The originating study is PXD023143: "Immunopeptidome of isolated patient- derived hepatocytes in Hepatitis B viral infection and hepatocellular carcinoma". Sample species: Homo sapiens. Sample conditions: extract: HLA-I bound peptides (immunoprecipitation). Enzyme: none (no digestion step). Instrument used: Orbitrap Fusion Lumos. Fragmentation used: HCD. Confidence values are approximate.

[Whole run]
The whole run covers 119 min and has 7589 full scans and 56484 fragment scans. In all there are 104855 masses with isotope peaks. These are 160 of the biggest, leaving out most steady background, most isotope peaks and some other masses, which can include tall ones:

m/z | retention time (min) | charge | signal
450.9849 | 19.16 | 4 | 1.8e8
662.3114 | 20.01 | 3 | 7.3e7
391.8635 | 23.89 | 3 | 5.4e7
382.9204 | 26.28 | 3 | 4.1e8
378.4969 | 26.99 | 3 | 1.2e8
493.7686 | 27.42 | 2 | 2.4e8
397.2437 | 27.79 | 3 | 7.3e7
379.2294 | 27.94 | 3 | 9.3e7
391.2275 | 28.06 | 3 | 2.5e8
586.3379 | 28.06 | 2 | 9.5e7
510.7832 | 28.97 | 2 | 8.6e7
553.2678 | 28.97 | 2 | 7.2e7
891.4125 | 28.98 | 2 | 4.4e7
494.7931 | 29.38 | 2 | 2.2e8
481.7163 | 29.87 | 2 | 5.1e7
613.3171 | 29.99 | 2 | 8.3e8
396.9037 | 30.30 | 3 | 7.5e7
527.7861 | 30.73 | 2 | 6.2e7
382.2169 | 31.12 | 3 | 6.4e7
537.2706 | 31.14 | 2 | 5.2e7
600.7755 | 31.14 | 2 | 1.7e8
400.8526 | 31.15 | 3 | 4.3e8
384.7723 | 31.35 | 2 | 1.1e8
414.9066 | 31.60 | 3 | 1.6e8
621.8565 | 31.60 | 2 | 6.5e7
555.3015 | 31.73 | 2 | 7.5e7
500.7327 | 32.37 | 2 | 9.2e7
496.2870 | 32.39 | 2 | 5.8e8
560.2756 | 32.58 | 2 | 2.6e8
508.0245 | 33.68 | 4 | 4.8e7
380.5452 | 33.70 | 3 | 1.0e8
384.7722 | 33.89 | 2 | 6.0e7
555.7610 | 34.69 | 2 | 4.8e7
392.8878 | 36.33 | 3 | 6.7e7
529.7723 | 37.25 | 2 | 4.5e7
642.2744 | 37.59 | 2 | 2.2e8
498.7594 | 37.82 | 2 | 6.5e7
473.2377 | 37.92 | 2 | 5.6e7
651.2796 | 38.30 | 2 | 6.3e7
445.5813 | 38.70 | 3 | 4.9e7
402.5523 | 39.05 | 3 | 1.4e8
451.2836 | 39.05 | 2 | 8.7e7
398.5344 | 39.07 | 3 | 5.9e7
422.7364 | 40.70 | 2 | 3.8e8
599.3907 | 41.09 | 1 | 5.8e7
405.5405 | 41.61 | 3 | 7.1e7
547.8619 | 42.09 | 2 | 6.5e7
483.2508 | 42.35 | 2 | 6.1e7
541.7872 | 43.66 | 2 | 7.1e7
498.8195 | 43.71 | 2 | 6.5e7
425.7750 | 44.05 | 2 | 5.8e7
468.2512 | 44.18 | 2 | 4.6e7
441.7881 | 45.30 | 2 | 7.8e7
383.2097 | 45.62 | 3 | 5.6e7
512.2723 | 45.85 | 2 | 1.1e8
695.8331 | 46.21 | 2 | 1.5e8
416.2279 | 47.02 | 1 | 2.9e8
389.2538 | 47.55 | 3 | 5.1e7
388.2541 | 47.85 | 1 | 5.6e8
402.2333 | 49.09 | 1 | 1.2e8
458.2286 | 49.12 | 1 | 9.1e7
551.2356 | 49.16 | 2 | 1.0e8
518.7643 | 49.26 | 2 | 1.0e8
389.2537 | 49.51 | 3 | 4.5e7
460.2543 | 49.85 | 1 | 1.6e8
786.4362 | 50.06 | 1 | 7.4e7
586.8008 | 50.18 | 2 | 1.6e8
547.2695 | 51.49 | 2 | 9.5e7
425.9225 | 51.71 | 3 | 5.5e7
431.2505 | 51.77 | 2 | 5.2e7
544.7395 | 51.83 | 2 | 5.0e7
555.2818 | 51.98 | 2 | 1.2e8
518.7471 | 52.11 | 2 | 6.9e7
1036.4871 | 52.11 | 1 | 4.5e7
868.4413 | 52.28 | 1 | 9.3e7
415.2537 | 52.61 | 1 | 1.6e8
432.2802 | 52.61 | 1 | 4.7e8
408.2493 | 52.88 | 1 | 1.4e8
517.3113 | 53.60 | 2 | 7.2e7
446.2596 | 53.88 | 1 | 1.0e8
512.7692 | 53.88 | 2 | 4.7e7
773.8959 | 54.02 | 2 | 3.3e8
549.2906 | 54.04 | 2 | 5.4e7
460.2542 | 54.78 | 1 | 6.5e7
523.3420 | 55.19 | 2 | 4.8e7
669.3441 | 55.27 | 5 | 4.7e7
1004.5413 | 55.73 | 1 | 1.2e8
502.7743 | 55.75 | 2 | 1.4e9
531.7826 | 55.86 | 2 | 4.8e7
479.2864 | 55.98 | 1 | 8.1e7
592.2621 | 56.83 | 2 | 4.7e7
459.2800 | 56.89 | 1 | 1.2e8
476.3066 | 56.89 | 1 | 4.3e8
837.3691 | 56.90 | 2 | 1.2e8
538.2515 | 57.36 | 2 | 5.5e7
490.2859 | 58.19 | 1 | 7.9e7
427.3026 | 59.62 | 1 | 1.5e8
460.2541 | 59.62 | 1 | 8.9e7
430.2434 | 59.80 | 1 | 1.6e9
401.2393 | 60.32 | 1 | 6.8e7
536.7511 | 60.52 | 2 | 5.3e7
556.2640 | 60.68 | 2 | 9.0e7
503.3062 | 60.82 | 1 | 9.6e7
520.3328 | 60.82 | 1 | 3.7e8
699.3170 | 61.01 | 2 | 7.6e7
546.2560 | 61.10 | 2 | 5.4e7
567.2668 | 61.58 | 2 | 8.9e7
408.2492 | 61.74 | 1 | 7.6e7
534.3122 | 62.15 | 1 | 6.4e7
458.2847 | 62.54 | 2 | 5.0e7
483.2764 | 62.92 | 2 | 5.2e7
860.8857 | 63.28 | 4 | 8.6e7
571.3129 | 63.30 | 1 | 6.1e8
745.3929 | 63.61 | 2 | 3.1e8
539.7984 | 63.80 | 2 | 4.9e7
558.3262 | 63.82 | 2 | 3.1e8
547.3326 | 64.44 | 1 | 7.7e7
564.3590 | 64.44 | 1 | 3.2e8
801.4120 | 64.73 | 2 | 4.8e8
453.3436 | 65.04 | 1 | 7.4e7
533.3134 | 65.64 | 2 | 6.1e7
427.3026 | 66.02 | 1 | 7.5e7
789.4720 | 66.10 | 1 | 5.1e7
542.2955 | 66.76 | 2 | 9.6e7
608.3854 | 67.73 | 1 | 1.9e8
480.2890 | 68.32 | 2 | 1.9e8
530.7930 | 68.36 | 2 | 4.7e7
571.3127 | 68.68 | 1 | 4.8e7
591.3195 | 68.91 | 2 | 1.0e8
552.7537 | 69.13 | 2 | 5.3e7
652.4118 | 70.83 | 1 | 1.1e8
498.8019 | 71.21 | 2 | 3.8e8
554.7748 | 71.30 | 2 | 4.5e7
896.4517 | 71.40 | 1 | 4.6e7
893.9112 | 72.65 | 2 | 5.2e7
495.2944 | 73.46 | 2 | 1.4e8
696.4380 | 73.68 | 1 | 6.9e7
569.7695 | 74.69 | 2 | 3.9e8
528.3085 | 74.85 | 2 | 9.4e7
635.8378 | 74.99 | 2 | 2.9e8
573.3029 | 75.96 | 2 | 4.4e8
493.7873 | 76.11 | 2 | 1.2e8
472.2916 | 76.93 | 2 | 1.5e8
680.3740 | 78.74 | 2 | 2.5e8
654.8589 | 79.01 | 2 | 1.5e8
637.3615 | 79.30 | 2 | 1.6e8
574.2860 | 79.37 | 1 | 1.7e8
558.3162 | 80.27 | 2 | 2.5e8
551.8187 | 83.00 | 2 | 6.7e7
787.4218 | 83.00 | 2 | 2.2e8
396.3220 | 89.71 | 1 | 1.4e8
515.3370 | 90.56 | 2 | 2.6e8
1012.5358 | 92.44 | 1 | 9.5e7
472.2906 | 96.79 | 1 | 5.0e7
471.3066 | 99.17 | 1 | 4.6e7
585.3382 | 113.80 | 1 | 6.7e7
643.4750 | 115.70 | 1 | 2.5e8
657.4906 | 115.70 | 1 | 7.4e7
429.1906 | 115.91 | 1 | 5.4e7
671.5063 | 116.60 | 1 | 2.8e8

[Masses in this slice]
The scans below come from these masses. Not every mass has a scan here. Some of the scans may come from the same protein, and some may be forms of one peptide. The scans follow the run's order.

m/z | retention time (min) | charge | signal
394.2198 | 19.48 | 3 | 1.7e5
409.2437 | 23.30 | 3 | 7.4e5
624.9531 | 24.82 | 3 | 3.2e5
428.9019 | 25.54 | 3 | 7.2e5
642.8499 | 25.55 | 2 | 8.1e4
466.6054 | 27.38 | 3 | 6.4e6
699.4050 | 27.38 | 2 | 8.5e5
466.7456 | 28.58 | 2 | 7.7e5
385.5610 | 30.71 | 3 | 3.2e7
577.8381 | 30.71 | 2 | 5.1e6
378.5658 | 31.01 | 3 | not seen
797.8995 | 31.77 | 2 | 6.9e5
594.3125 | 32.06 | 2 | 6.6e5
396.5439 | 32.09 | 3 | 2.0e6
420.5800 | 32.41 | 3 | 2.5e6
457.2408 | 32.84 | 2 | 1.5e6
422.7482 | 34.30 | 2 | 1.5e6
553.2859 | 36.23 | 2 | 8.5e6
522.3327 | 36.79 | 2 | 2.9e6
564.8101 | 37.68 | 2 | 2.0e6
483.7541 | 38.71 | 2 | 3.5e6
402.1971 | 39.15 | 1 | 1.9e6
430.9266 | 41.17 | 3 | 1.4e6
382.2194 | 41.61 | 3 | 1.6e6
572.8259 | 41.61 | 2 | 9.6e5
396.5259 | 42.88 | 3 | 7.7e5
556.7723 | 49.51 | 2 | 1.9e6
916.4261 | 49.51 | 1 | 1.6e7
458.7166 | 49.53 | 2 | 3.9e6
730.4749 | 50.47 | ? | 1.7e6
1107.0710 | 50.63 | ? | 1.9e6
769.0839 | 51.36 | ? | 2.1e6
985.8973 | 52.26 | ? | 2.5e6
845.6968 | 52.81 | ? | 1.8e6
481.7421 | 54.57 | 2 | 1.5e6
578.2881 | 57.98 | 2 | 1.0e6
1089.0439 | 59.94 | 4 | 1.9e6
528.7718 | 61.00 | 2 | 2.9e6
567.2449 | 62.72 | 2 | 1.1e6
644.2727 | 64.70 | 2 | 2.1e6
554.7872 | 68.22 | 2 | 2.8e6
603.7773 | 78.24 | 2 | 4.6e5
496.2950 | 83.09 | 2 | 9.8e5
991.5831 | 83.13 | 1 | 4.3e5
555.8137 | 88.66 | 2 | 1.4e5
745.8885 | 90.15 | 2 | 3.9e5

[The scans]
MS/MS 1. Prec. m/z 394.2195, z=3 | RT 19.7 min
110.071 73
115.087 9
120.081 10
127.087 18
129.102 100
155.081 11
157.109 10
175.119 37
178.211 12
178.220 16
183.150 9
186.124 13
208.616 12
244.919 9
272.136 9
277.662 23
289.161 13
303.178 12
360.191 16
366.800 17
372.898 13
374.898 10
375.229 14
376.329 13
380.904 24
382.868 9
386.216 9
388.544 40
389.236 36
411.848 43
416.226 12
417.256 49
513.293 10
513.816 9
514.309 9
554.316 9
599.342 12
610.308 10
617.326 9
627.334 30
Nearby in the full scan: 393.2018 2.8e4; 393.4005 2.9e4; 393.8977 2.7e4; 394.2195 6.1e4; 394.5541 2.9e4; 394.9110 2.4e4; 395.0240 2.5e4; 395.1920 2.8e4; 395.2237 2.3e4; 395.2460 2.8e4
Fragment assignments: 175.119 y1, 289.161 y2, 417.256 y3, 554.316 y4, 277.662 y4²⁺, 513.293 b4, 627.334 b5, 157.109 y1-H2O, 272.136 y2-NH3, 127.087 b2-NH3²⁺, 610.308 b5-NH3, 599.342 a5, 388.544 parent-NH3³⁺, 110.071 imm. H
Matches:
* RLWGNHKNR: 99%
From: Transcription factor ETV6 (ETV6, P41212) (or a close relative)

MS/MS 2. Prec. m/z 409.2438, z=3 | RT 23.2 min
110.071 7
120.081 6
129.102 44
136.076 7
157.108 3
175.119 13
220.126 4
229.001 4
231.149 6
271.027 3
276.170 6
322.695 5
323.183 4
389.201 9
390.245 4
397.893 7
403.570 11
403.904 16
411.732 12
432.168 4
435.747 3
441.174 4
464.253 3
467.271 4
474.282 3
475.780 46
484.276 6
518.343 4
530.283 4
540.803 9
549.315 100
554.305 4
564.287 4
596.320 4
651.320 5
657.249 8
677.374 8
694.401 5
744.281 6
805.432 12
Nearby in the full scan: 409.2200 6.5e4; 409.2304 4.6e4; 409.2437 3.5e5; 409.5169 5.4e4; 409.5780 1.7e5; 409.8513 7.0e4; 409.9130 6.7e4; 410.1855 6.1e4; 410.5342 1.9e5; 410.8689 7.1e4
Fragment assignments: 175.119 y1, 694.401 y5, 411.732 y6²⁺, 475.780 y7²⁺, 549.315 y8²⁺, 276.170 b2, 157.108 y1-H2O, 564.287 y4-NH3, 677.374 y5-NH3, 805.432 y6-NH3, 467.271 y7-NH3²⁺, 540.803 y8-NH3²⁺, 474.282 b7-NH3²⁺, 403.570 parent-NH3³⁺, 120.081 imm. F, 136.076 imm. Y, 403.904 parent-NH3³⁺+i
Matches:
* KFKQLYRSR: 99%
From: Heme oxygenase 1 (HMOX1, P09601)

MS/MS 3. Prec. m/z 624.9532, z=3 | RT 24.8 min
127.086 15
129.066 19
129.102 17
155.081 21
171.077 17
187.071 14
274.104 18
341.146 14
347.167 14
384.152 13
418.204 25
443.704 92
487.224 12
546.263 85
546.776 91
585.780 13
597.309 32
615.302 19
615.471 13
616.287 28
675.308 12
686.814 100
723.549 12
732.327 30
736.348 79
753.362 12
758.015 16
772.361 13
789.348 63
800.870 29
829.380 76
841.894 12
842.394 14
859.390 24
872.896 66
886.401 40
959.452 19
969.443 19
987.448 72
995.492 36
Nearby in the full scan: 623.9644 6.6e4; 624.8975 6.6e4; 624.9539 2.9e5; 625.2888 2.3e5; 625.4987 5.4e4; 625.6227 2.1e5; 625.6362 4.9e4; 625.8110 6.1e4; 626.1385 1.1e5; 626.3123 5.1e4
Fragment assignments: no assignments
Matches: unidentified

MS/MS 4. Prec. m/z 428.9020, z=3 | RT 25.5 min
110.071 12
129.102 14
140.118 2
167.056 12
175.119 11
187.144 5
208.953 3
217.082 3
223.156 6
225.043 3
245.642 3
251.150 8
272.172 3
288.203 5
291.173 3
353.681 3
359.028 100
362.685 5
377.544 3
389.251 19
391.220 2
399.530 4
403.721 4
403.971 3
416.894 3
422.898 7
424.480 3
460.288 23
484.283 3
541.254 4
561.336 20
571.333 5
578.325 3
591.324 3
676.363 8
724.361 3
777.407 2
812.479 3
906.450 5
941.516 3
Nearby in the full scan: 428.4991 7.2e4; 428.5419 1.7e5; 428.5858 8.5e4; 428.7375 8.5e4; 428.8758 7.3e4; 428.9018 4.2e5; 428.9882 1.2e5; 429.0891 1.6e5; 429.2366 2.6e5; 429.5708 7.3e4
Fragment assignments: 175.119 y1, 288.203 y2, 389.251 y3, 460.288 y4, 561.336 y5, 676.363 y6, 777.407 y7, 906.450 y8, 251.150 b2, 724.361 b6, 362.685 b6²⁺, 245.642 b4-H2O²⁺, 591.324 b5-H2O, 353.681 b6-H2O²⁺, 223.156 a2, 422.898 parent-H2O³⁺, 217.082 int. TD, 110.071 imm. H
Matches:
* HLKETDTATLR: 99%
From: Nesprin-2 (SYNE2, Q8WXH0)

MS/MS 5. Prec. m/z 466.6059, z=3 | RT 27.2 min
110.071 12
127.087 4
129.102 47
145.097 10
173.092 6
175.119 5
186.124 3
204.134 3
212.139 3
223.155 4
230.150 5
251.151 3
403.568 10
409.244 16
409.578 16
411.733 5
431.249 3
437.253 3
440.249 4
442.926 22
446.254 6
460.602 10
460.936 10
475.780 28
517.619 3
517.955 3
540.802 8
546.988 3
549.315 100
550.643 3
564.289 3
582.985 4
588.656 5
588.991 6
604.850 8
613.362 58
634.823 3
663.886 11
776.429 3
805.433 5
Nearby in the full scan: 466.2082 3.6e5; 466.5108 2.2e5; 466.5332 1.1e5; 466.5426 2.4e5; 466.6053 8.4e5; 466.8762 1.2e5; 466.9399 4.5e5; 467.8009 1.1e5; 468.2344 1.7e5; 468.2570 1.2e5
Compared with scan 2, this peptide measures about 172.09 Da heavier. Shared peaks include scan 2's y1, y6²⁺, y7²⁺ and y8²⁺.
Fragment assignments: 175.119 y1, 411.733 y6²⁺, 475.780 y7²⁺, 549.315 y8²⁺, 613.362 y9²⁺, 409.244 y9³⁺, 663.886 y10²⁺, 442.926 y10³⁺, 173.092 b2, 564.289 y4-NH3, 805.433 y6-NH3, 540.802 y8-NH3²⁺, 604.850 y9-NH3²⁺, 145.097 a2, 460.602 parent-H2O³⁺, 212.139 int. TK-H2O, 230.150 int. TK, 409.578 y9³⁺+i, 460.936 parent-H2O³⁺+i
Matches:
* ATKFKQLYRSR: 99%
From: Heme oxygenase 1 (HMOX1, P09601)

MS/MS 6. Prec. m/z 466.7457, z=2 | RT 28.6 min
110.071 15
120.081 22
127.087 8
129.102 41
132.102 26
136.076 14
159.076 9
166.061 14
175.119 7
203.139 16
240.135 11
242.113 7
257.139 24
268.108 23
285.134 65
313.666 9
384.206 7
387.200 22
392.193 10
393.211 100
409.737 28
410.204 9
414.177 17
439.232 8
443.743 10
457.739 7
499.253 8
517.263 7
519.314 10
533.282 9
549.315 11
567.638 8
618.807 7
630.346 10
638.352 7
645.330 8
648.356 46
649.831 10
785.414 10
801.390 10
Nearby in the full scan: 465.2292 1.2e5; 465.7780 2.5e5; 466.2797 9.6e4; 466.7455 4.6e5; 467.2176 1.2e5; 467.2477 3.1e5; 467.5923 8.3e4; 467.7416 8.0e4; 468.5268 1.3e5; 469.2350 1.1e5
Fragment assignments: 132.102 y1, 203.139 y2, 519.314 y5, 648.356 y6, 785.414 y7, 393.211 y7²⁺, 285.134 b2, 414.177 b3, 801.390 b7, 630.346 y6-H2O, 384.206 y7-H2O²⁺, 392.193 b7-H2O²⁺, 257.139 a2, 457.739 parent-H2O²⁺, 159.076 int. SA, 110.071 imm. H, 120.081 imm. F
Matches:
* FHEKTSAL: 99%
From: Nesprin-2 (SYNE2, Q8WXH0)

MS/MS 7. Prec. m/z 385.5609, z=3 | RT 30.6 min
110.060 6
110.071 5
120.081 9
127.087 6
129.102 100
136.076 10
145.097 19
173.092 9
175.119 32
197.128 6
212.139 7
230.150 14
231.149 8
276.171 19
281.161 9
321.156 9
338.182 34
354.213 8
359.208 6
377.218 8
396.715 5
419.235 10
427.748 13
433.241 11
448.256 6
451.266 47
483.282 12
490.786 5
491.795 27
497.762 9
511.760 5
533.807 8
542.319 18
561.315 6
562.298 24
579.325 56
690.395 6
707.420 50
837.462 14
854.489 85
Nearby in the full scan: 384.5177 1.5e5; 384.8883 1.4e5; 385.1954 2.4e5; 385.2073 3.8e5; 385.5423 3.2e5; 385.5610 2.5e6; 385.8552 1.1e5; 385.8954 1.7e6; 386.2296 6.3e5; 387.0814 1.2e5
Relative to scan 5, the neutral mass is about 243.13 Da lighter. The peaks in common include scan 5's b2 and y1. Shifted by that mass, divided by the ion's charge: that scan's y7²⁺ to 354.213 (y5²⁺ here), y8²⁺ to 427.748 (y6²⁺ here), y9²⁺ to 491.795 (y7²⁺ here), y10²⁺ to 542.319 (y8²⁺ here).
Fragment assignments: 175.119 y1, 338.182 y2, 451.266 y3, 579.325 y4, 707.420 y5, 354.213 y5²⁺, 854.489 y6, 427.748 y6²⁺, 491.795 y7²⁺, 542.319 y8²⁺, 173.092 b2, 448.256 b4, 490.786 b8²⁺, 321.156 y2-NH3, 561.315 y4-H2O, 562.298 y4-NH3, 690.395 y5-NH3, 837.462 y6-NH3, 419.235 y6-NH3²⁺, 483.282 y7-NH3²⁺, 533.807 y8-NH3²⁺, 145.097 a2, 212.139 int. TK-H2O, 230.150 int. TK, 276.171 int. KF, 359.208 int. TKF-H2O, 377.218 int. TKF, 120.081 imm. F, 136.076 imm. Y
Matches:
* ATKFKQLYR: 99%
From: Heme oxygenase 1 (HMOX1, P09601)

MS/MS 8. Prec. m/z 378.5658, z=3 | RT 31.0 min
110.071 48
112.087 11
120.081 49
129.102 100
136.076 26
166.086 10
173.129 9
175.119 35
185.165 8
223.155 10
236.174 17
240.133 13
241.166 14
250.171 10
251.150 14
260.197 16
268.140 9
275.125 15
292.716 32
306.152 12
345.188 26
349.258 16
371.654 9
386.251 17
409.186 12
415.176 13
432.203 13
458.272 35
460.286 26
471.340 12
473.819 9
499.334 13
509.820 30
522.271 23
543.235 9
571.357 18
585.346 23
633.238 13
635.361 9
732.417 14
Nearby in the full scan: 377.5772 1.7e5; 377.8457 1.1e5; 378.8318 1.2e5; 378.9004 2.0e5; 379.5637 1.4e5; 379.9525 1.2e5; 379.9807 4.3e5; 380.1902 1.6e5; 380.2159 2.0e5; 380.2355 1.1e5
Fragment assignments: 175.119 y1, 409.186 y3, 522.271 y4, 386.251 b3, 499.334 b4, 250.171 b4²⁺, 345.188 y3-CH4SO, 458.272 y4-CH4SO, 571.357 y5-CH4SO, 241.166 b4-H2O²⁺, 471.340 a4, 112.087 imm. R-NH3
Matches:
* RTKLLLM[Oxidation]SR: 99%
From: RNA-binding protein FXR2 (FXR2, P51116)

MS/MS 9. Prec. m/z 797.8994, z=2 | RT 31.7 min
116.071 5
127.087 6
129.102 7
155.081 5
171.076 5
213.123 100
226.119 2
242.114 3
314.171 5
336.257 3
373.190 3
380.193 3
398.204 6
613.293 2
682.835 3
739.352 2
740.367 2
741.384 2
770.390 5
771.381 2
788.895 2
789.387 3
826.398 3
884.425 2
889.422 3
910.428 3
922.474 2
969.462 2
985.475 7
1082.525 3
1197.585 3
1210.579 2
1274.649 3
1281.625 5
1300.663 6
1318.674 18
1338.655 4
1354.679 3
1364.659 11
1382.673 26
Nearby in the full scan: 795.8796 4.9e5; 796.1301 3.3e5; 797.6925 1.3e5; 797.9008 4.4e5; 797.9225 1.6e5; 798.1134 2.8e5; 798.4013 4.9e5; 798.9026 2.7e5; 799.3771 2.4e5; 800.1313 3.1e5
Fragment assignments: 116.071 y1, 213.123 y2, 314.171 y3, 1197.585 y11, 398.204 b4, 770.390 b7, 1082.525 b10, 1210.579 b11, 1281.625 b12, 1382.673 b13, 740.367 b14²⁺, 380.193 b4-H2O, 1318.674 b13-CH4SO, 1364.659 b13-H2O, 682.835 b13-H2O²⁺, 1354.679 a13, 788.895 parent-H2O²⁺, 789.387 parent-NH3²⁺, 373.190 int. PM[Oxidation]K, 613.293 int. PNTQAT
Matches:
* [Gln->pyro-Glu]-QKGTPM[Oxidation]KPNTQATPP: 99%
From: Intercellular adhesion molecule 1 (ICAM1, P05362)

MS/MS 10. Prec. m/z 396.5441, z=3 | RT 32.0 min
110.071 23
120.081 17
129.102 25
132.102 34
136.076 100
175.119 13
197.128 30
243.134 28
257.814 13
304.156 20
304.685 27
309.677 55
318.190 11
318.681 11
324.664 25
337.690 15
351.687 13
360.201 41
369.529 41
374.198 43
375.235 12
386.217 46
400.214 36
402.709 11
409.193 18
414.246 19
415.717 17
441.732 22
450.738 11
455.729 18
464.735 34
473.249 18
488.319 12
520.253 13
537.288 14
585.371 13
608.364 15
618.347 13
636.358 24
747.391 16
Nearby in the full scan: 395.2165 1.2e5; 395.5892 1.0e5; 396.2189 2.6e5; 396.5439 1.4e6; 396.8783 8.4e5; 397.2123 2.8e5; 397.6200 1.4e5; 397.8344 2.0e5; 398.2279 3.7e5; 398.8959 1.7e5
Fragment assignments: 132.102 y1, 409.193 b3, 537.288 b4, 636.358 b5, 318.681 b5²⁺, 400.214 b6²⁺, 464.735 b7²⁺, 243.134 y2-NH3, 618.347 b5-H2O, 309.677 b5-H2O²⁺, 455.729 b7-H2O²⁺, 608.364 a5, 110.071 imm. H, 136.076 imm. Y
Matches:
* HRDKVYEQL: 99%
From: Protein UXT (UXT, Q9UBK9)

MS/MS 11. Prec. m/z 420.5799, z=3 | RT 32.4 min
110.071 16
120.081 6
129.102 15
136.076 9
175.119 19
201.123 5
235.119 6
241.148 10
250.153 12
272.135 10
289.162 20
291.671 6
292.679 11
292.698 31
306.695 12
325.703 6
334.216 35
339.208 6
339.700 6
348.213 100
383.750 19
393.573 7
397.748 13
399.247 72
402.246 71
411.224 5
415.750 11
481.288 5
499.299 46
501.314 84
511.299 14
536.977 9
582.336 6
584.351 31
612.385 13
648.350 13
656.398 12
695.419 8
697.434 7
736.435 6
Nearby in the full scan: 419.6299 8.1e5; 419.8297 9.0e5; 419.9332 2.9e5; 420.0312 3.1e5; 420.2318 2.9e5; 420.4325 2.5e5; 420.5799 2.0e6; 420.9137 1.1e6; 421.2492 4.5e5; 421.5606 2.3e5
Fragment assignments: 175.119 y1, 289.162 y2, 402.246 y3, 501.314 y4, 648.350 y5, 499.299 b4, 250.153 b4²⁺, 612.385 b5, 306.695 b5²⁺, 272.135 y2-NH3, 584.351 y5-CH4SO, 697.434 y6-CH4SO, 120.081 b2-NH3²⁺, 481.288 b4-H2O, 241.148 b4-H2O²⁺, 695.419 b6-CH4SO, 399.247 parent-CH4SO³⁺
Matches:
* RVKDLM[Oxidation]VINR: 99%
From: Lipid scramblase CLPTM1L (CLPTM1L, Q96KA5)

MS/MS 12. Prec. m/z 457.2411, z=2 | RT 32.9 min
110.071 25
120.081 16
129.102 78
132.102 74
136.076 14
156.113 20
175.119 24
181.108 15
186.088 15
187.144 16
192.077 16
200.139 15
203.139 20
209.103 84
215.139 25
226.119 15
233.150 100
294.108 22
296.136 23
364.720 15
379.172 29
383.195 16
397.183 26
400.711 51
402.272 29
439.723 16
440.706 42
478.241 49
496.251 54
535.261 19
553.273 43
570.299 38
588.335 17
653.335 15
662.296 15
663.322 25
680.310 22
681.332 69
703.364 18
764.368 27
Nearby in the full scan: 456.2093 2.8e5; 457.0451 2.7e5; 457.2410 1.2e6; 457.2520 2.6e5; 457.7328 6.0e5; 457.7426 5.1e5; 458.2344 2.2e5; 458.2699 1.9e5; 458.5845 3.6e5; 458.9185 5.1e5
Fragment assignments: 132.102 y1, 233.150 y2, 209.103 b2, 296.136 b3, 397.183 b4, 496.251 b5, 553.273 b6, 681.332 b7, 215.139 y2-H2O, 379.172 b4-H2O, 478.241 b5-H2O, 535.261 b6-H2O, 663.322 b7-H2O, 764.368 b8-H2O, 181.108 a2, 653.335 a7, 186.088 int. GQ, 110.071 imm. H
Matches:
* AHSTVGQTL: 99%
From: Glucokinase regulatory protein (GCKR, Q14397)

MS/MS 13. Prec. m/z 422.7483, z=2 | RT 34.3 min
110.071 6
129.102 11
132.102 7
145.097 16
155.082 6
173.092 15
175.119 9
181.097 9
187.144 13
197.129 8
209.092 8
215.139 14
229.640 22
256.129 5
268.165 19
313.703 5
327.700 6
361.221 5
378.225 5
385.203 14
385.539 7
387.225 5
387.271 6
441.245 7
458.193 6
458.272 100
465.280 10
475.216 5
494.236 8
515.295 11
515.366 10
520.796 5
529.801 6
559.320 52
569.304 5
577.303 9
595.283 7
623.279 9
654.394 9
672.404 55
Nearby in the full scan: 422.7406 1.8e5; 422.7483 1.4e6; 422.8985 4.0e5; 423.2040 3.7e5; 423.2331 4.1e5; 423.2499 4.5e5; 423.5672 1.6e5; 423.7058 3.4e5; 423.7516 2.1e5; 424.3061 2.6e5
Fragment assignments: 175.119 y1, 361.221 y3, 458.272 y4, 229.640 y4²⁺, 559.320 y5, 672.404 y6, 173.092 b2, 387.225 b4, 441.245 y4-NH3, 654.394 y6-H2O, 327.700 y6-H2O²⁺, 378.225 y7-H2O²⁺, 155.082 b2-H2O, 268.165 b3-H2O, 145.097 a2, 187.144 int. TL-CO, 197.129 int. PV, 215.139 int. TL
Matches:
* ATLTPVSR: 99%
From: Pantetheinase (VNN1, O95497)

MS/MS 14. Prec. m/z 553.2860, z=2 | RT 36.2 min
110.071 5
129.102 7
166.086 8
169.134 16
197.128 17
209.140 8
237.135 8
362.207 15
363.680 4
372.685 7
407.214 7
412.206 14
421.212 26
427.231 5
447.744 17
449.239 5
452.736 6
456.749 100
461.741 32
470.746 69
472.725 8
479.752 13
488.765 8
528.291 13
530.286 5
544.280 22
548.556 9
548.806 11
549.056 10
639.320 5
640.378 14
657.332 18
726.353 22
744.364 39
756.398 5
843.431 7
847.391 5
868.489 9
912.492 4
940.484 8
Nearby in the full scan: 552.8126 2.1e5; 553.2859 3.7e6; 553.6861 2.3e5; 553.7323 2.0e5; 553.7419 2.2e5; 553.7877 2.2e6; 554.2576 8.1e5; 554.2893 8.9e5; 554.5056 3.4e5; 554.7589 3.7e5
Fragment assignments: 166.086 y1, 362.207 y3, 449.239 y4, 488.765 y8²⁺, 528.291 b4, 657.332 b5, 744.364 b6, 372.685 b6²⁺, 421.212 b7²⁺, 940.484 b8, 470.746 b8²⁺, 639.320 b5-H2O, 726.353 b6-H2O, 363.680 b6-H2O²⁺, 412.206 b7-H2O²⁺, 461.741 b8-H2O²⁺, 912.492 a8, 544.280 parent-H2O²⁺, 169.134 int. PV-CO, 197.128 int. PV
Matches:
* ERNKESPVF: 99%
From: Heme oxygenase 1 (HMOX1, P09601)

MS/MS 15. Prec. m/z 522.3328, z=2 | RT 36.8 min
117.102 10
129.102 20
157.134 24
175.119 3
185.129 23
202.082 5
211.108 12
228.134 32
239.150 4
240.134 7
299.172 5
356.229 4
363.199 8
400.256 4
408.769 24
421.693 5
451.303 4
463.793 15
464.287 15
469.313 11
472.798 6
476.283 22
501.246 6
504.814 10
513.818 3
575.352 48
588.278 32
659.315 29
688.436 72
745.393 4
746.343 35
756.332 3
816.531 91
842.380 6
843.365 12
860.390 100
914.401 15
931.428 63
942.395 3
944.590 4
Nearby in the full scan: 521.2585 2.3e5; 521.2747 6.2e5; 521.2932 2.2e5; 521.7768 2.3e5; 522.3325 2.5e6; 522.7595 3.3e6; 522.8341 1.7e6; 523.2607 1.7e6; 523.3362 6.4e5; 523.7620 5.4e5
Fragment assignments: 175.119 y1, 363.199 y3, 476.283 y4, 575.352 y5, 688.436 y6, 816.531 y7, 408.769 y7²⁺, 944.590 y8, 472.798 y8²⁺, 228.134 b2, 356.229 b3, 469.313 b4, 400.256 y7-NH3²⁺, 463.793 y8-H2O²⁺, 464.287 y8-NH3²⁺, 211.108 b2-NH3, 451.303 b4-H2O, 513.818 parent-NH3²⁺
Matches:
* VQKLVLTSR: 99%
From: Fatty acid synthase (FASN, P49327)
Further peaks fit a co-eluting peptide: IANSASYRY (2+, m/z 522.76): 185.129 b2, 299.172 b3, 501.246 y3, 588.278 y4, 659.315 y5, 746.343 y6, 860.390 y7, 931.428 y8

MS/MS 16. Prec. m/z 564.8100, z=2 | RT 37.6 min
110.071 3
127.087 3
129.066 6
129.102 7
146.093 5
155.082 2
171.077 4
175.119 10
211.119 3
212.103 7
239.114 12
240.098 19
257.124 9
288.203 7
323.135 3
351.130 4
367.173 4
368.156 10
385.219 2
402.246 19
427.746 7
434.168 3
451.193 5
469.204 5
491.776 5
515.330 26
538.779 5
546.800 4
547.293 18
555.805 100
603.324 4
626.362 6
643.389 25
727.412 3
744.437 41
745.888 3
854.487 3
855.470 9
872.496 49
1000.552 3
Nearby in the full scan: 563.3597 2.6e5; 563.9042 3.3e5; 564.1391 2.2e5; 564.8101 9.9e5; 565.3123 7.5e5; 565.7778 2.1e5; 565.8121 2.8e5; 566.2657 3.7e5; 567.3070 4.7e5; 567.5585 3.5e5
Fragment assignments: 175.119 y1, 288.203 y2, 402.246 y3, 515.330 y4, 643.389 y5, 744.437 y6, 872.496 y7, 1000.552 y8, 257.124 b2, 385.219 y3-NH3, 626.362 y5-NH3, 727.412 y6-NH3, 854.487 y7-H2O, 855.470 y7-NH3, 427.746 y7-H2O²⁺, 491.776 y8-H2O²⁺, 239.114 b2-H2O, 240.098 b2-NH3, 367.173 b3-H2O, 368.156 b3-NH3, 469.204 b4-NH3, 555.805 parent-H2O²⁺
Matches:
* QQQTQLNLR: 99%
From: Fatty acid synthase (FASN, P49327)

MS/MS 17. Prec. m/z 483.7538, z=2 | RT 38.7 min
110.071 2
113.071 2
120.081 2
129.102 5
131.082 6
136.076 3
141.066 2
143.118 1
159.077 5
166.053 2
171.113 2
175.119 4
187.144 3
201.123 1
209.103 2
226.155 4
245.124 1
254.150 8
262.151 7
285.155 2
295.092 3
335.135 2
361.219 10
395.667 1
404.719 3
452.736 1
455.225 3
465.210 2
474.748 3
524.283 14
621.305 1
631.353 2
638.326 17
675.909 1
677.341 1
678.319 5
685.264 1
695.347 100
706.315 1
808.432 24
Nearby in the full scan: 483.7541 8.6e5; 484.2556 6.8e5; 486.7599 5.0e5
Fragment assignments: 175.119 y1, 262.151 y2, 361.219 y3, 524.283 y4, 638.326 y5, 695.347 y6, 808.432 y7, 404.719 y7²⁺, 159.077 b2, 245.124 y2-NH3, 621.305 y5-NH3, 677.341 y6-H2O, 678.319 y6-NH3, 141.066 b2-H2O, 254.150 b3-H2O, 131.082 a2, 474.748 parent-H2O²⁺, 143.118 int. IG-CO, 171.113 int. IG, 285.155 int. IGN, 335.135 int. GNY, 136.076 imm. Y
Matches:
* GTIGNYVSR: 99%
From: Calcium-responsive transactivator (SS18L1, O75177)

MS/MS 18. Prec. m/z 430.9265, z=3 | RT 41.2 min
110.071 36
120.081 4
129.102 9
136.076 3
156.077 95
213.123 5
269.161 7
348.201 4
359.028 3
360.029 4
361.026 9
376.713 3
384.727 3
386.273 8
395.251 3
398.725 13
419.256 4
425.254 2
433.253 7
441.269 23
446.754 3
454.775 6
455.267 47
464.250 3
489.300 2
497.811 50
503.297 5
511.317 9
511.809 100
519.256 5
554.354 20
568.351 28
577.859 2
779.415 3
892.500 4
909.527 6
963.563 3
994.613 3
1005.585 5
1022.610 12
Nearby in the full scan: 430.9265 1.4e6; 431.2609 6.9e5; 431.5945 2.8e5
Fragment assignments: 156.077 y1, 269.161 y2, 348.201 b6²⁺, 398.725 b7²⁺, 909.527 b8, 455.267 b8²⁺, 1022.610 b9, 511.809 b9²⁺, 568.351 b10²⁺, 120.081 b2-NH3²⁺, 395.251 b3-NH3, 779.415 b7-NH3, 892.500 b8-NH3, 446.754 b8-NH3²⁺, 1005.585 b9-NH3, 503.297 b9-NH3²⁺, 994.613 a9, 425.254 parent-NH3³⁺, 110.071 imm. H
Matches:
* RVRPGETLLIH: 99%
From: Fatty acid synthase (FASN, P49327)

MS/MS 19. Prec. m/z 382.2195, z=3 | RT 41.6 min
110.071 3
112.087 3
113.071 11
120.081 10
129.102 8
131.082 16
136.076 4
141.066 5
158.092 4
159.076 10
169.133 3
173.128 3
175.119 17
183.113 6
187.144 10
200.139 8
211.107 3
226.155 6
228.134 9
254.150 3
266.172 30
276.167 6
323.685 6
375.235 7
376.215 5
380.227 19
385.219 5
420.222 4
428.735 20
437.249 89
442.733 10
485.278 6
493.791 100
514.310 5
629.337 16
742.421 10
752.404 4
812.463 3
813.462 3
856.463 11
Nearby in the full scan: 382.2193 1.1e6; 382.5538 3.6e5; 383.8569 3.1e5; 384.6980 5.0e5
Fragment assignments: 175.119 y1, 276.167 y2, 375.235 y3, 266.172 y4²⁺, 323.685 y5²⁺, 380.227 y6²⁺, 437.249 y7²⁺, 493.791 y8²⁺, 159.076 b2, 158.092 y1-NH3, 514.310 y4-NH3, 629.337 y5-NH3, 742.421 y6-NH3, 856.463 y7-NH3, 428.735 y7-NH3²⁺, 485.278 y8-NH3²⁺, 141.066 b2-H2O, 254.150 b3-H2O, 752.404 b7-H2O, 131.082 a2, 376.215 parent-H2O³⁺, 200.139 int. LN-CO, 228.134 int. LN, 385.219 int. LDR, 112.087 imm. R-NH3
Matches:
* GTLNLDRVTR: 99%
From: Fatty acid synthase (FASN, P49327)

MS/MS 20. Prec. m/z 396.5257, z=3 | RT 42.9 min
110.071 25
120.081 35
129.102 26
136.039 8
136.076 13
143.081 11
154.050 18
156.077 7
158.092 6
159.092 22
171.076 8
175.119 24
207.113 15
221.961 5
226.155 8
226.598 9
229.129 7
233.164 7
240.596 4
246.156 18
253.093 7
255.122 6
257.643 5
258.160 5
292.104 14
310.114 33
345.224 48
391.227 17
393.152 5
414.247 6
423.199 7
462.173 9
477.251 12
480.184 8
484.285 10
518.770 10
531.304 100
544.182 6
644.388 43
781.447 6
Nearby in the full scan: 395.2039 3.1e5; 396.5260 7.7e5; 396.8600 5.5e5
Fragment assignments: 175.119 y1, 246.156 y2, 345.224 y3, 531.304 y4, 644.388 y5, 781.447 y6, 391.227 y6²⁺, 477.251 y8²⁺, 544.182 b5, 158.092 y1-NH3, 229.129 y2-NH3, 257.643 y4-NH3²⁺, 171.076 b2-CH4SO, 480.184 b5-CH4SO, 253.093 int. DH, 310.114 int. GDH, 423.199 int. GDHL, 110.071 imm. H, 159.092 imm. W
Matches:
* SM[Oxidation]GDHLWVAR: 99%
From: Glutamine synthetase (GLUL, P15104)

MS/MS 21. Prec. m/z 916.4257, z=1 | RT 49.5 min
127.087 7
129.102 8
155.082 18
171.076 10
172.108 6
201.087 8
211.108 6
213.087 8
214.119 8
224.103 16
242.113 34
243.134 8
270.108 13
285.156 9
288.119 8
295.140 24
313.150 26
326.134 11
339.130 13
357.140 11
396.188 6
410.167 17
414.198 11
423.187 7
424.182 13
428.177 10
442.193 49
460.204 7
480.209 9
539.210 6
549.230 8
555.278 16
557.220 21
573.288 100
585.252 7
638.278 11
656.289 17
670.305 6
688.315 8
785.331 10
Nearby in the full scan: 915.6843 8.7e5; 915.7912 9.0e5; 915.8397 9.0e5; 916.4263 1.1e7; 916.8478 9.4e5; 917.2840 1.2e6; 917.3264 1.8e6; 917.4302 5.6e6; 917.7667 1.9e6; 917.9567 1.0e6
Fragment assignments: 573.288 y6, 688.315 y7, 585.252 b6, 656.289 b7, 785.331 b8, 243.134 y2-H2O, 555.278 y6-H2O, 670.305 y7-H2O, 423.187 b4-H2O, 480.209 b5-H2O, 638.278 b7-H2O, 224.103 int. PGS-H2O, 242.113 int. PGS, 270.108 int. DPG, 288.119 int. SAE, 313.150 int. PGSA, 357.140 int. DPGS, 442.193 int. PGSAE
Matches:
* EVDPGSAEL: 99%
From: Fatty acid synthase (FASN, P49327)

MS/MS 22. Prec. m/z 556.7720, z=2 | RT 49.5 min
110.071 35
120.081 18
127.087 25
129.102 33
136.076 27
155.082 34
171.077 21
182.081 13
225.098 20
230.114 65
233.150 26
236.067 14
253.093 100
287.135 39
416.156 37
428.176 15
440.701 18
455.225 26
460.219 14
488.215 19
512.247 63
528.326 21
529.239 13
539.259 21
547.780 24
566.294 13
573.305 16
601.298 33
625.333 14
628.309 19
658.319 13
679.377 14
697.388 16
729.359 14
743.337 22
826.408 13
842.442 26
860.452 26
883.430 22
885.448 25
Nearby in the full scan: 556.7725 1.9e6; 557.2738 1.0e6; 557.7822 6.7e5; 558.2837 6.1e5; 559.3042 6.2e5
Fragment assignments: 233.150 y2, 697.388 y6, 860.452 y7, 253.093 b2, 416.156 b3, 529.239 b4, 628.309 b5, 743.337 b6, 440.701 b7²⁺, 566.294 y5-H2O, 679.377 y6-H2O, 842.442 y7-H2O, 225.098 a2, 110.071 imm. H, 136.076 imm. Y
Matches:
* DHYLVDHTL: 99%
From: Fatty acid synthase (FASN, P49327)

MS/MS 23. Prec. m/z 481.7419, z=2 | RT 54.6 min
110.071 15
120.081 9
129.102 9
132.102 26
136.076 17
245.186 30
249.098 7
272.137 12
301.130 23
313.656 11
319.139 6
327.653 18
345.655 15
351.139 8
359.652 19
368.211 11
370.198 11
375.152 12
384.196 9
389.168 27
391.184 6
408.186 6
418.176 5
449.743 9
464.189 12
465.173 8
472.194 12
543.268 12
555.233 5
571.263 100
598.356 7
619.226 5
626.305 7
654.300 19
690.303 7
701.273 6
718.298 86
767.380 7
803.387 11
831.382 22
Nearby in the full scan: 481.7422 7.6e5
Fragment assignments: 132.102 y1, 245.186 y2, 301.130 b2, 472.194 b4, 571.263 b5, 718.298 b6, 359.652 b6²⁺, 831.382 b7, 598.356 y6-CH4SO, 654.300 b6-CH4SO, 701.273 b6-NH3, 351.139 b6-NH3²⁺, 767.380 b7-CH4SO, 543.268 a5, 690.303 a6, 803.387 a7, 449.743 parent-CH4SO²⁺, 418.176 int. GNVM[Oxidation], 110.071 imm. H, 136.076 imm. Y
Matches:
* YHGNVM[Oxidation]LL: 99%
From: Fatty acid synthase (FASN, P49327)

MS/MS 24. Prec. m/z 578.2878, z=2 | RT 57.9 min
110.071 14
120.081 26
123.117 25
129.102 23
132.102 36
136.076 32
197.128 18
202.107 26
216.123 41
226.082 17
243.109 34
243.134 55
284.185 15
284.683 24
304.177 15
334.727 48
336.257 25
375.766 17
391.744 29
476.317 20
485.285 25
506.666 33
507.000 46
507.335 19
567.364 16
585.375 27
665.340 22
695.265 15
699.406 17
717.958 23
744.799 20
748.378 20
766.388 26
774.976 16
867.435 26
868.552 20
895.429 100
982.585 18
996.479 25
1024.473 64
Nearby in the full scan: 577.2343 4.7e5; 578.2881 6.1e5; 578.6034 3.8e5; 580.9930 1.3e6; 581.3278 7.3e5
Fragment assignments: 132.102 y1, 304.177 b2, 665.340 b5, 766.388 b6, 895.429 b7, 1024.473 b8, 243.134 y2-H2O, 748.378 b6-H2O, 867.435 a7, 996.479 a8, 120.081 imm. F, 136.076 imm. Y
Matches:
* FRYPTTEEL: 99%
From: Nesprin-2 (SYNE2, Q8WXH0)

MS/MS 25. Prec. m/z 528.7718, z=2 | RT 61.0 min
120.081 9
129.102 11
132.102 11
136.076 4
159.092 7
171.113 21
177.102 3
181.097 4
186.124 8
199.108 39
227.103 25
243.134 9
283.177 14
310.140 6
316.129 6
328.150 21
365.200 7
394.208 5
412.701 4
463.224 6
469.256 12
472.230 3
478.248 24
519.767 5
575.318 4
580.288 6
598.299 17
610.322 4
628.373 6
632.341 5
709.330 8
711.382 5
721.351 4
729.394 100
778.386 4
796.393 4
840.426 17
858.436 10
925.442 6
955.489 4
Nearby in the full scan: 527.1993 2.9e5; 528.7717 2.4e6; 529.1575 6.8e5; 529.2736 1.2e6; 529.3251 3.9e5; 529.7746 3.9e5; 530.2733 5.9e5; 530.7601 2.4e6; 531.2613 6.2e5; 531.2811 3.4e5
Fragment assignments: 132.102 y1, 575.318 y4, 632.341 y5, 729.394 y6, 365.200 y6²⁺, 858.436 y7, 955.489 y8, 478.248 y8²⁺, 199.108 b2, 328.150 b3, 610.322 b6, 796.393 b7, 925.442 b8, 463.224 b8²⁺, 243.134 y2-H2O, 711.382 y6-H2O, 840.426 y7-H2O, 181.097 b2-H2O, 310.140 b3-H2O, 778.386 b7-H2O, 171.113 a2, 519.767 parent-H2O²⁺, 186.124 int. GK, 227.103 int. PE, 283.177 int. PGK, 316.129 int. WE, 469.256 int. PGKW, 598.299 int. PGKWE, 159.092 imm. W
Matches:
* TPEPGKWEL: 99%
From: Glucokinase regulatory protein (GCKR, Q14397)

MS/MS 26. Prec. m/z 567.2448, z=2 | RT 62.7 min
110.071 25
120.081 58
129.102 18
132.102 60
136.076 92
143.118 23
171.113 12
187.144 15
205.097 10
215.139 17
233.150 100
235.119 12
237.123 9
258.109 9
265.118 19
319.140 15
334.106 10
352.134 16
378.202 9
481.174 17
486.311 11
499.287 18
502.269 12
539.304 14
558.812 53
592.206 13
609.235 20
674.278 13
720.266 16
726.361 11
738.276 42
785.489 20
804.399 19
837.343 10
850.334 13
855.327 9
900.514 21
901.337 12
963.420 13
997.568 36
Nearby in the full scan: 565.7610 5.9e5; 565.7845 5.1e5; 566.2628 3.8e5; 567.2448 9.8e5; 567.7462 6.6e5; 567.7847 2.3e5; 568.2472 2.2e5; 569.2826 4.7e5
Fragment assignments: 132.102 y1, 233.150 y2, 205.097 b2, 352.134 b3, 481.174 b4, 609.235 b5, 738.276 b6, 901.337 b7, 215.139 y2-H2O, 378.202 y3-H2O, 592.206 b5-NH3, 674.278 b6-CH4SO, 720.266 b6-H2O, 837.343 b7-CH4SO, 237.123 int. YT-CO, 258.109 int. EQ, 265.118 int. YT, 334.106 int. GM[Oxidation]E, 120.081 imm. F, 136.076 imm. Y
Matches:
* FGM[Oxidation]EQEYTL: 99%
From: Glutamine synthetase (GLUL, P15104)

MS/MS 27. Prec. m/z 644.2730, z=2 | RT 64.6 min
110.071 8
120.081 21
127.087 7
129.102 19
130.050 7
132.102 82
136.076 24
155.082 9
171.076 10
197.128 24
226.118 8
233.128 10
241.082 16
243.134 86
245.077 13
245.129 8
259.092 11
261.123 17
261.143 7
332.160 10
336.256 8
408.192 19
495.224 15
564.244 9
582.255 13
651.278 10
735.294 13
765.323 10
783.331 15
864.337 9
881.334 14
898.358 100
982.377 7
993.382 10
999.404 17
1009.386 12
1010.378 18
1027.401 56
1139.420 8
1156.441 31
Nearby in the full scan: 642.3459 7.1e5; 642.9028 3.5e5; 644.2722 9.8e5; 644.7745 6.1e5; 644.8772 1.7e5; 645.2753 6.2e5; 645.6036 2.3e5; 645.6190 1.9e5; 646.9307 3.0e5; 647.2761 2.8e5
Fragment assignments: 132.102 y1, 261.143 y2, 261.123 b2, 408.192 b3, 495.224 b4, 582.255 b5, 783.331 b7, 898.358 b8, 1027.401 b9, 1156.441 b10, 243.134 y2-H2O, 564.244 b5-H2O, 651.278 b6-H2O, 765.323 b7-H2O, 881.334 b8-NH3, 1009.386 b9-H2O, 1010.378 b9-NH3, 1139.420 b10-NH3, 233.128 a2, 999.404 a9, 241.082 int. EE-H2O, 245.077 int. DE, 259.092 int. EE, 120.081 imm. F, 136.076 imm. Y
Matches:
* PYFSSSNDEEL: 40%
* YPFSSSNDEEL: 35%
These differ by one swap of neighbours.

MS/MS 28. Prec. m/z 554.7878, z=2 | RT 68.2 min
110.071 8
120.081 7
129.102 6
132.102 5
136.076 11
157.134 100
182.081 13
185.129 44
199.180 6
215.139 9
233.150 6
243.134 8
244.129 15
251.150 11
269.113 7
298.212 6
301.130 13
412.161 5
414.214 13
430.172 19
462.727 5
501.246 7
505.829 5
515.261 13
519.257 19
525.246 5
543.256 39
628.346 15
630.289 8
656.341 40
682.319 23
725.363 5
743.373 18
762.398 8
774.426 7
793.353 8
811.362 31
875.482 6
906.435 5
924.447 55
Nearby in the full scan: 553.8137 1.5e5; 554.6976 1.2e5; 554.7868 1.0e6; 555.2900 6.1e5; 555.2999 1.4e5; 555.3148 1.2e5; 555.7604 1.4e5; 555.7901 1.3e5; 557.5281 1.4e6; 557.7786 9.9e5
Fragment assignments: 182.081 y1, 269.113 y2, 519.257 y4, 682.319 y5, 811.362 y6, 924.447 y7, 462.727 y7²⁺, 185.129 b2, 298.212 b3, 501.246 y4-H2O, 793.353 y6-H2O, 906.435 y7-H2O, 157.134 a2, 215.139 int. LE-CO, 243.134 int. LE, 251.150 int. HL, 301.130 int. YH, 412.161 int. EYH-H2O, 414.214 int. YHL, 430.172 int. EYH, 543.256 int. LEYH, 110.071 imm. H, 136.076 imm. Y
Matches:
* ALLEYHLSY: 99%
From: RNA-binding protein FXR2 (FXR2, P51116)

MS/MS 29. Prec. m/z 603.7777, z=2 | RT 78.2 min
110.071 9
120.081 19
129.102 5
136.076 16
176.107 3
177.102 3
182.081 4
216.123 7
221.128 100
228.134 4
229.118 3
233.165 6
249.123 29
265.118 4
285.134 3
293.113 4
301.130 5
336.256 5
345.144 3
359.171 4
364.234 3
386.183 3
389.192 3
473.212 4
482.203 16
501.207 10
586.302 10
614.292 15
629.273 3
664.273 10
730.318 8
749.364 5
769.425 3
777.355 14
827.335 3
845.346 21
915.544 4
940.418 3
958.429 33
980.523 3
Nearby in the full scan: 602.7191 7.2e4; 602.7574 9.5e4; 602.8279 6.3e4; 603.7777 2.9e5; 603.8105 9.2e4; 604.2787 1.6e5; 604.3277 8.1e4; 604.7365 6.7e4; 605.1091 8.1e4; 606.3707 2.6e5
Fragment assignments: 182.081 y1, 345.144 y2, 482.203 y3, 629.273 y4, 730.318 y5, 845.346 y6, 958.429 y7, 249.123 b2, 827.335 y6-H2O, 940.418 y7-H2O, 221.128 a2, 229.118 int. LD, 285.134 int. FH, 301.130 int. HY, 386.183 int. TFH, 501.207 int. DTFH, 110.071 imm. H, 120.081 imm. F, 136.076 imm. Y
Matches:
* TFLDTFHYY: 99%
From: Diamine oxidase [copper-containing] (AOC1, P19801)

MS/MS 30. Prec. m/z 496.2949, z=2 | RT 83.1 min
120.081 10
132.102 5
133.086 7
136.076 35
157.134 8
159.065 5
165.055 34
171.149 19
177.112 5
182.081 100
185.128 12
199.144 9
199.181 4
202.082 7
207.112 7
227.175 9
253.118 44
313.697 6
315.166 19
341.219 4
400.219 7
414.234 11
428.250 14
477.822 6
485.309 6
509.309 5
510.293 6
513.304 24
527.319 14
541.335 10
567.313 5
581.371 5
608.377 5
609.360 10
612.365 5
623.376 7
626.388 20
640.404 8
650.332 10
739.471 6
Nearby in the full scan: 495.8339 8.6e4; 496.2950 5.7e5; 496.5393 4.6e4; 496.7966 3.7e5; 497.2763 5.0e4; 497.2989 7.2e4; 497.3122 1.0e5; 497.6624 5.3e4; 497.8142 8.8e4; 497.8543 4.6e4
Fragment assignments: 182.081 y1, 253.118 y2, 199.144 b2, 400.219 b4, 513.304 b5, 626.388 b6, 739.471 b7, 608.377 b6-H2O, 609.360 b6-NH3, 171.149 a2, 485.309 a5, 157.134 int. LA-CO, 185.128 int. LA, 199.181 int. IL-CO, 202.082 int. SN, 227.175 int. IL, 315.166 int. SNI, 341.219 int. NIL, 414.234 int. VSNI, 428.250 int. SNIL, 136.076 imm. Y
Matches:
* VVSNILLAY: 95%
From: GPI inositol-deacylase (PGAP1, Q75T13)

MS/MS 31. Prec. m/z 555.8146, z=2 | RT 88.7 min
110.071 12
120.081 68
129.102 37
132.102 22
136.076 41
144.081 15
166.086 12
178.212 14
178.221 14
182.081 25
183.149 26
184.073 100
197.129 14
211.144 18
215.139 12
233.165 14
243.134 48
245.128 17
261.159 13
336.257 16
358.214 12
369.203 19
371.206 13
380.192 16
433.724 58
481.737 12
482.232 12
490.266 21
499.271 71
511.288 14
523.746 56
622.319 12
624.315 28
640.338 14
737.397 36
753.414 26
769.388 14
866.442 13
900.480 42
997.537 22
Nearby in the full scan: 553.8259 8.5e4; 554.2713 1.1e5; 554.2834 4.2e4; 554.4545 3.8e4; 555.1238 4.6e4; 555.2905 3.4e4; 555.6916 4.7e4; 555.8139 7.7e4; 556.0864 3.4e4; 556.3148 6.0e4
Fragment assignments: 132.102 y1, 511.288 y4, 753.414 y6, 900.480 y7, 997.537 y8, 499.271 y8²⁺, 211.144 b2, 358.214 b3, 737.397 b6, 369.203 b6²⁺, 490.266 b8²⁺, 243.134 y2-H2O, 622.319 y5-H2O, 183.149 a2, 233.165 int. FL-CO, 245.128 int. PF, 261.159 int. FL, 380.192 int. LEH, 624.315 int. PFLEH, 110.071 imm. H, 120.081 imm. F
Matches:
* LPFLEHLEL: 99%
From: F-box/LRR-repeat protein 18 (FBXL18, Q96ME1)

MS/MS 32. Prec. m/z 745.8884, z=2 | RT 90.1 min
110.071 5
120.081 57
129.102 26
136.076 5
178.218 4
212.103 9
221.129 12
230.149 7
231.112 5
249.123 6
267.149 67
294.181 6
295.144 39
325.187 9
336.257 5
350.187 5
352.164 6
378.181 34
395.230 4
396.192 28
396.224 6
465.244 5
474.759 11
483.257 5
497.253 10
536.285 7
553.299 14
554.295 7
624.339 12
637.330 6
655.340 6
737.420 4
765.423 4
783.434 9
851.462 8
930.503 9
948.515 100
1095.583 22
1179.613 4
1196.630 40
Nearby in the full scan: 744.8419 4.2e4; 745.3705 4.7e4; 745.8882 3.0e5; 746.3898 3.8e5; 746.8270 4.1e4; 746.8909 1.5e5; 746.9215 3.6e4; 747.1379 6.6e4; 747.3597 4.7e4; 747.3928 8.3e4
Fragment assignments: 294.181 y2, 395.230 y3, 553.299 y5, 624.339 y6, 737.420 y7, 851.462 y8, 948.515 y9, 474.759 y9²⁺, 1095.583 y10, 1196.630 y11, 295.144 b2, 396.192 b3, 930.503 y9-H2O, 1179.613 y11-NH3, 378.181 b3-H2O, 267.149 a2, 212.103 int. PN, 221.129 int. FT-CO, 230.149 int. TK, 231.112 int. FT-H2O, 249.123 int. FT, 325.187 int. PNI, 396.224 int. PNIA, 483.257 int. PNIAS, 554.295 int. PNIASA, 120.081 imm. F
Matches:
* FFTFPNIASATKF: 99%
From: Heme oxygenase 1 (HMOX1, P09601)

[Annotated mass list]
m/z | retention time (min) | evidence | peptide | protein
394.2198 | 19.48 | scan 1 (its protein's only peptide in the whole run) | RLWGNHKNR | ETV6 (or a close relative) (rests on one peptide)
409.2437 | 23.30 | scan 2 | KFKQLYRSR | HMOX1
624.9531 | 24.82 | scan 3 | unknown | -
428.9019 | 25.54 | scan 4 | HLKETDTATLR | SYNE2
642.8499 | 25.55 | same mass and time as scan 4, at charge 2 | HLKETDTATLR | SYNE2
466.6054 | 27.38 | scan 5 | ATKFKQLYRSR | HMOX1
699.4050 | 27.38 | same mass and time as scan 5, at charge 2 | ATKFKQLYRSR | HMOX1
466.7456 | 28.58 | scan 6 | FHEKTSAL | SYNE2
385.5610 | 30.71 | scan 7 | ATKFKQLYR | HMOX1
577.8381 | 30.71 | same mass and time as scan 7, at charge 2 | ATKFKQLYR | HMOX1
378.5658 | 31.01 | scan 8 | RTKLLLM[Oxidation]SR | FXR2
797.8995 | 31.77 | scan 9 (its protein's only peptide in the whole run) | [Gln->pyro-Glu]-QKGTPM[Oxidation]KPNTQATPP | ICAM1 (rests on one peptide)
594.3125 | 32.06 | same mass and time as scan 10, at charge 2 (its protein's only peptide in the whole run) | HRDKVYEQL | UXT (rests on one peptide)
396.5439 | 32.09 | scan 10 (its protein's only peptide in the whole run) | HRDKVYEQL | UXT (rests on one peptide)
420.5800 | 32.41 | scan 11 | RVKDLM[Oxidation]VINR | CLPTM1L
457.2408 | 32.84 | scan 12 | AHSTVGQTL | GCKR
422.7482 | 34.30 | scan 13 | ATLTPVSR | VNN1
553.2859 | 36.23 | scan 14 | ERNKESPVF | HMOX1
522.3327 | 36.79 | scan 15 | VQKLVLTSR | FASN
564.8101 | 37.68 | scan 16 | QQQTQLNLR | FASN
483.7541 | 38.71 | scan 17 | GTIGNYVSR | SS18L1
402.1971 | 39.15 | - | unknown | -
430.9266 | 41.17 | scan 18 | RVRPGETLLIH | FASN
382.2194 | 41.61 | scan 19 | GTLNLDRVTR | FASN
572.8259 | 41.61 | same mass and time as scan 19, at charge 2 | GTLNLDRVTR | FASN
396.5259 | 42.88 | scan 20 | SM[Oxidation]GDHLWVAR | GLUL
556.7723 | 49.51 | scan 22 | DHYLVDHTL | FASN
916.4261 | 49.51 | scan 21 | EVDPGSAEL | FASN
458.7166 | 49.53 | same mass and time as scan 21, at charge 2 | EVDPGSAEL | FASN
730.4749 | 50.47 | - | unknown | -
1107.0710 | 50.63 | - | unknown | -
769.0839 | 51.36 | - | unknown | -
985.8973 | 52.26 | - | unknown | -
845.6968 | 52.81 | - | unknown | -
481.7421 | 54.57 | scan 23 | YHGNVM[Oxidation]LL | FASN
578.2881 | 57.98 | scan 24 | FRYPTTEEL | SYNE2
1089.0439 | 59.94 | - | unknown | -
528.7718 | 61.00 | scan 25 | TPEPGKWEL | GCKR
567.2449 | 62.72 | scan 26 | FGM[Oxidation]EQEYTL | GLUL
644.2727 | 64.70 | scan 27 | PYFSSSNDEEL (only a guess) | -
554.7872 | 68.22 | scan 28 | ALLEYHLSY | FXR2
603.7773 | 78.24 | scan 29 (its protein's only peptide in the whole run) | TFLDTFHYY | AOC1 (rests on one peptide)
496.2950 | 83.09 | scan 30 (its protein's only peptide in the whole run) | VVSNILLAY | PGAP1 (rests on one peptide)
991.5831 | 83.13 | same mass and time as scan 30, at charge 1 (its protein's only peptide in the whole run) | VVSNILLAY | PGAP1 (rests on one peptide)
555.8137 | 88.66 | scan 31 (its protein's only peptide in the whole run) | LPFLEHLEL | FBXL18 (rests on one peptide)
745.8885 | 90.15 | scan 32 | FFTFPNIASATKF | HMOX1

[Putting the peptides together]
- Scans 2, 5, 7, 14 and 32: 5 peptides of Heme oxygenase 1 (HMOX1, P09601). These scans cover residues 66-74 and 166-185 of its 288 residues.
- Scans 4, 6 and 24: 3 peptides of Nesprin-2 (SYNE2, Q8WXH0). These scans cover residues 2948-2955, 4490-4498 and 5017-5027 of its 6885 residues.
- Scans 8 and 28: 2 peptides of RNA-binding protein FXR2 (FXR2, P51116). These scans cover residues 203-211 and 359-367 of its 673 residues.
- Scans 12 and 25: 2 peptides of Glucokinase regulatory protein (GCKR, Q14397). These scans cover residues 13-21 and 437-445 of its 625 residues.
- Scans 15, 16, 18, 19, 21, 22 and 23: 7 peptides of Fatty acid synthase (FASN, P49327). These scans cover residues 872-880, 1485-1493, 1664-1674, 1909-1917, 1998-2007, 2212-2220 and 2439-2446 of its 2511 residues.
- Scans 20 and 26: 2 peptides of Glutamine synthetase (GLUL, P15104). These scans cover residues 131-139 and 213-222 of its 373 residues.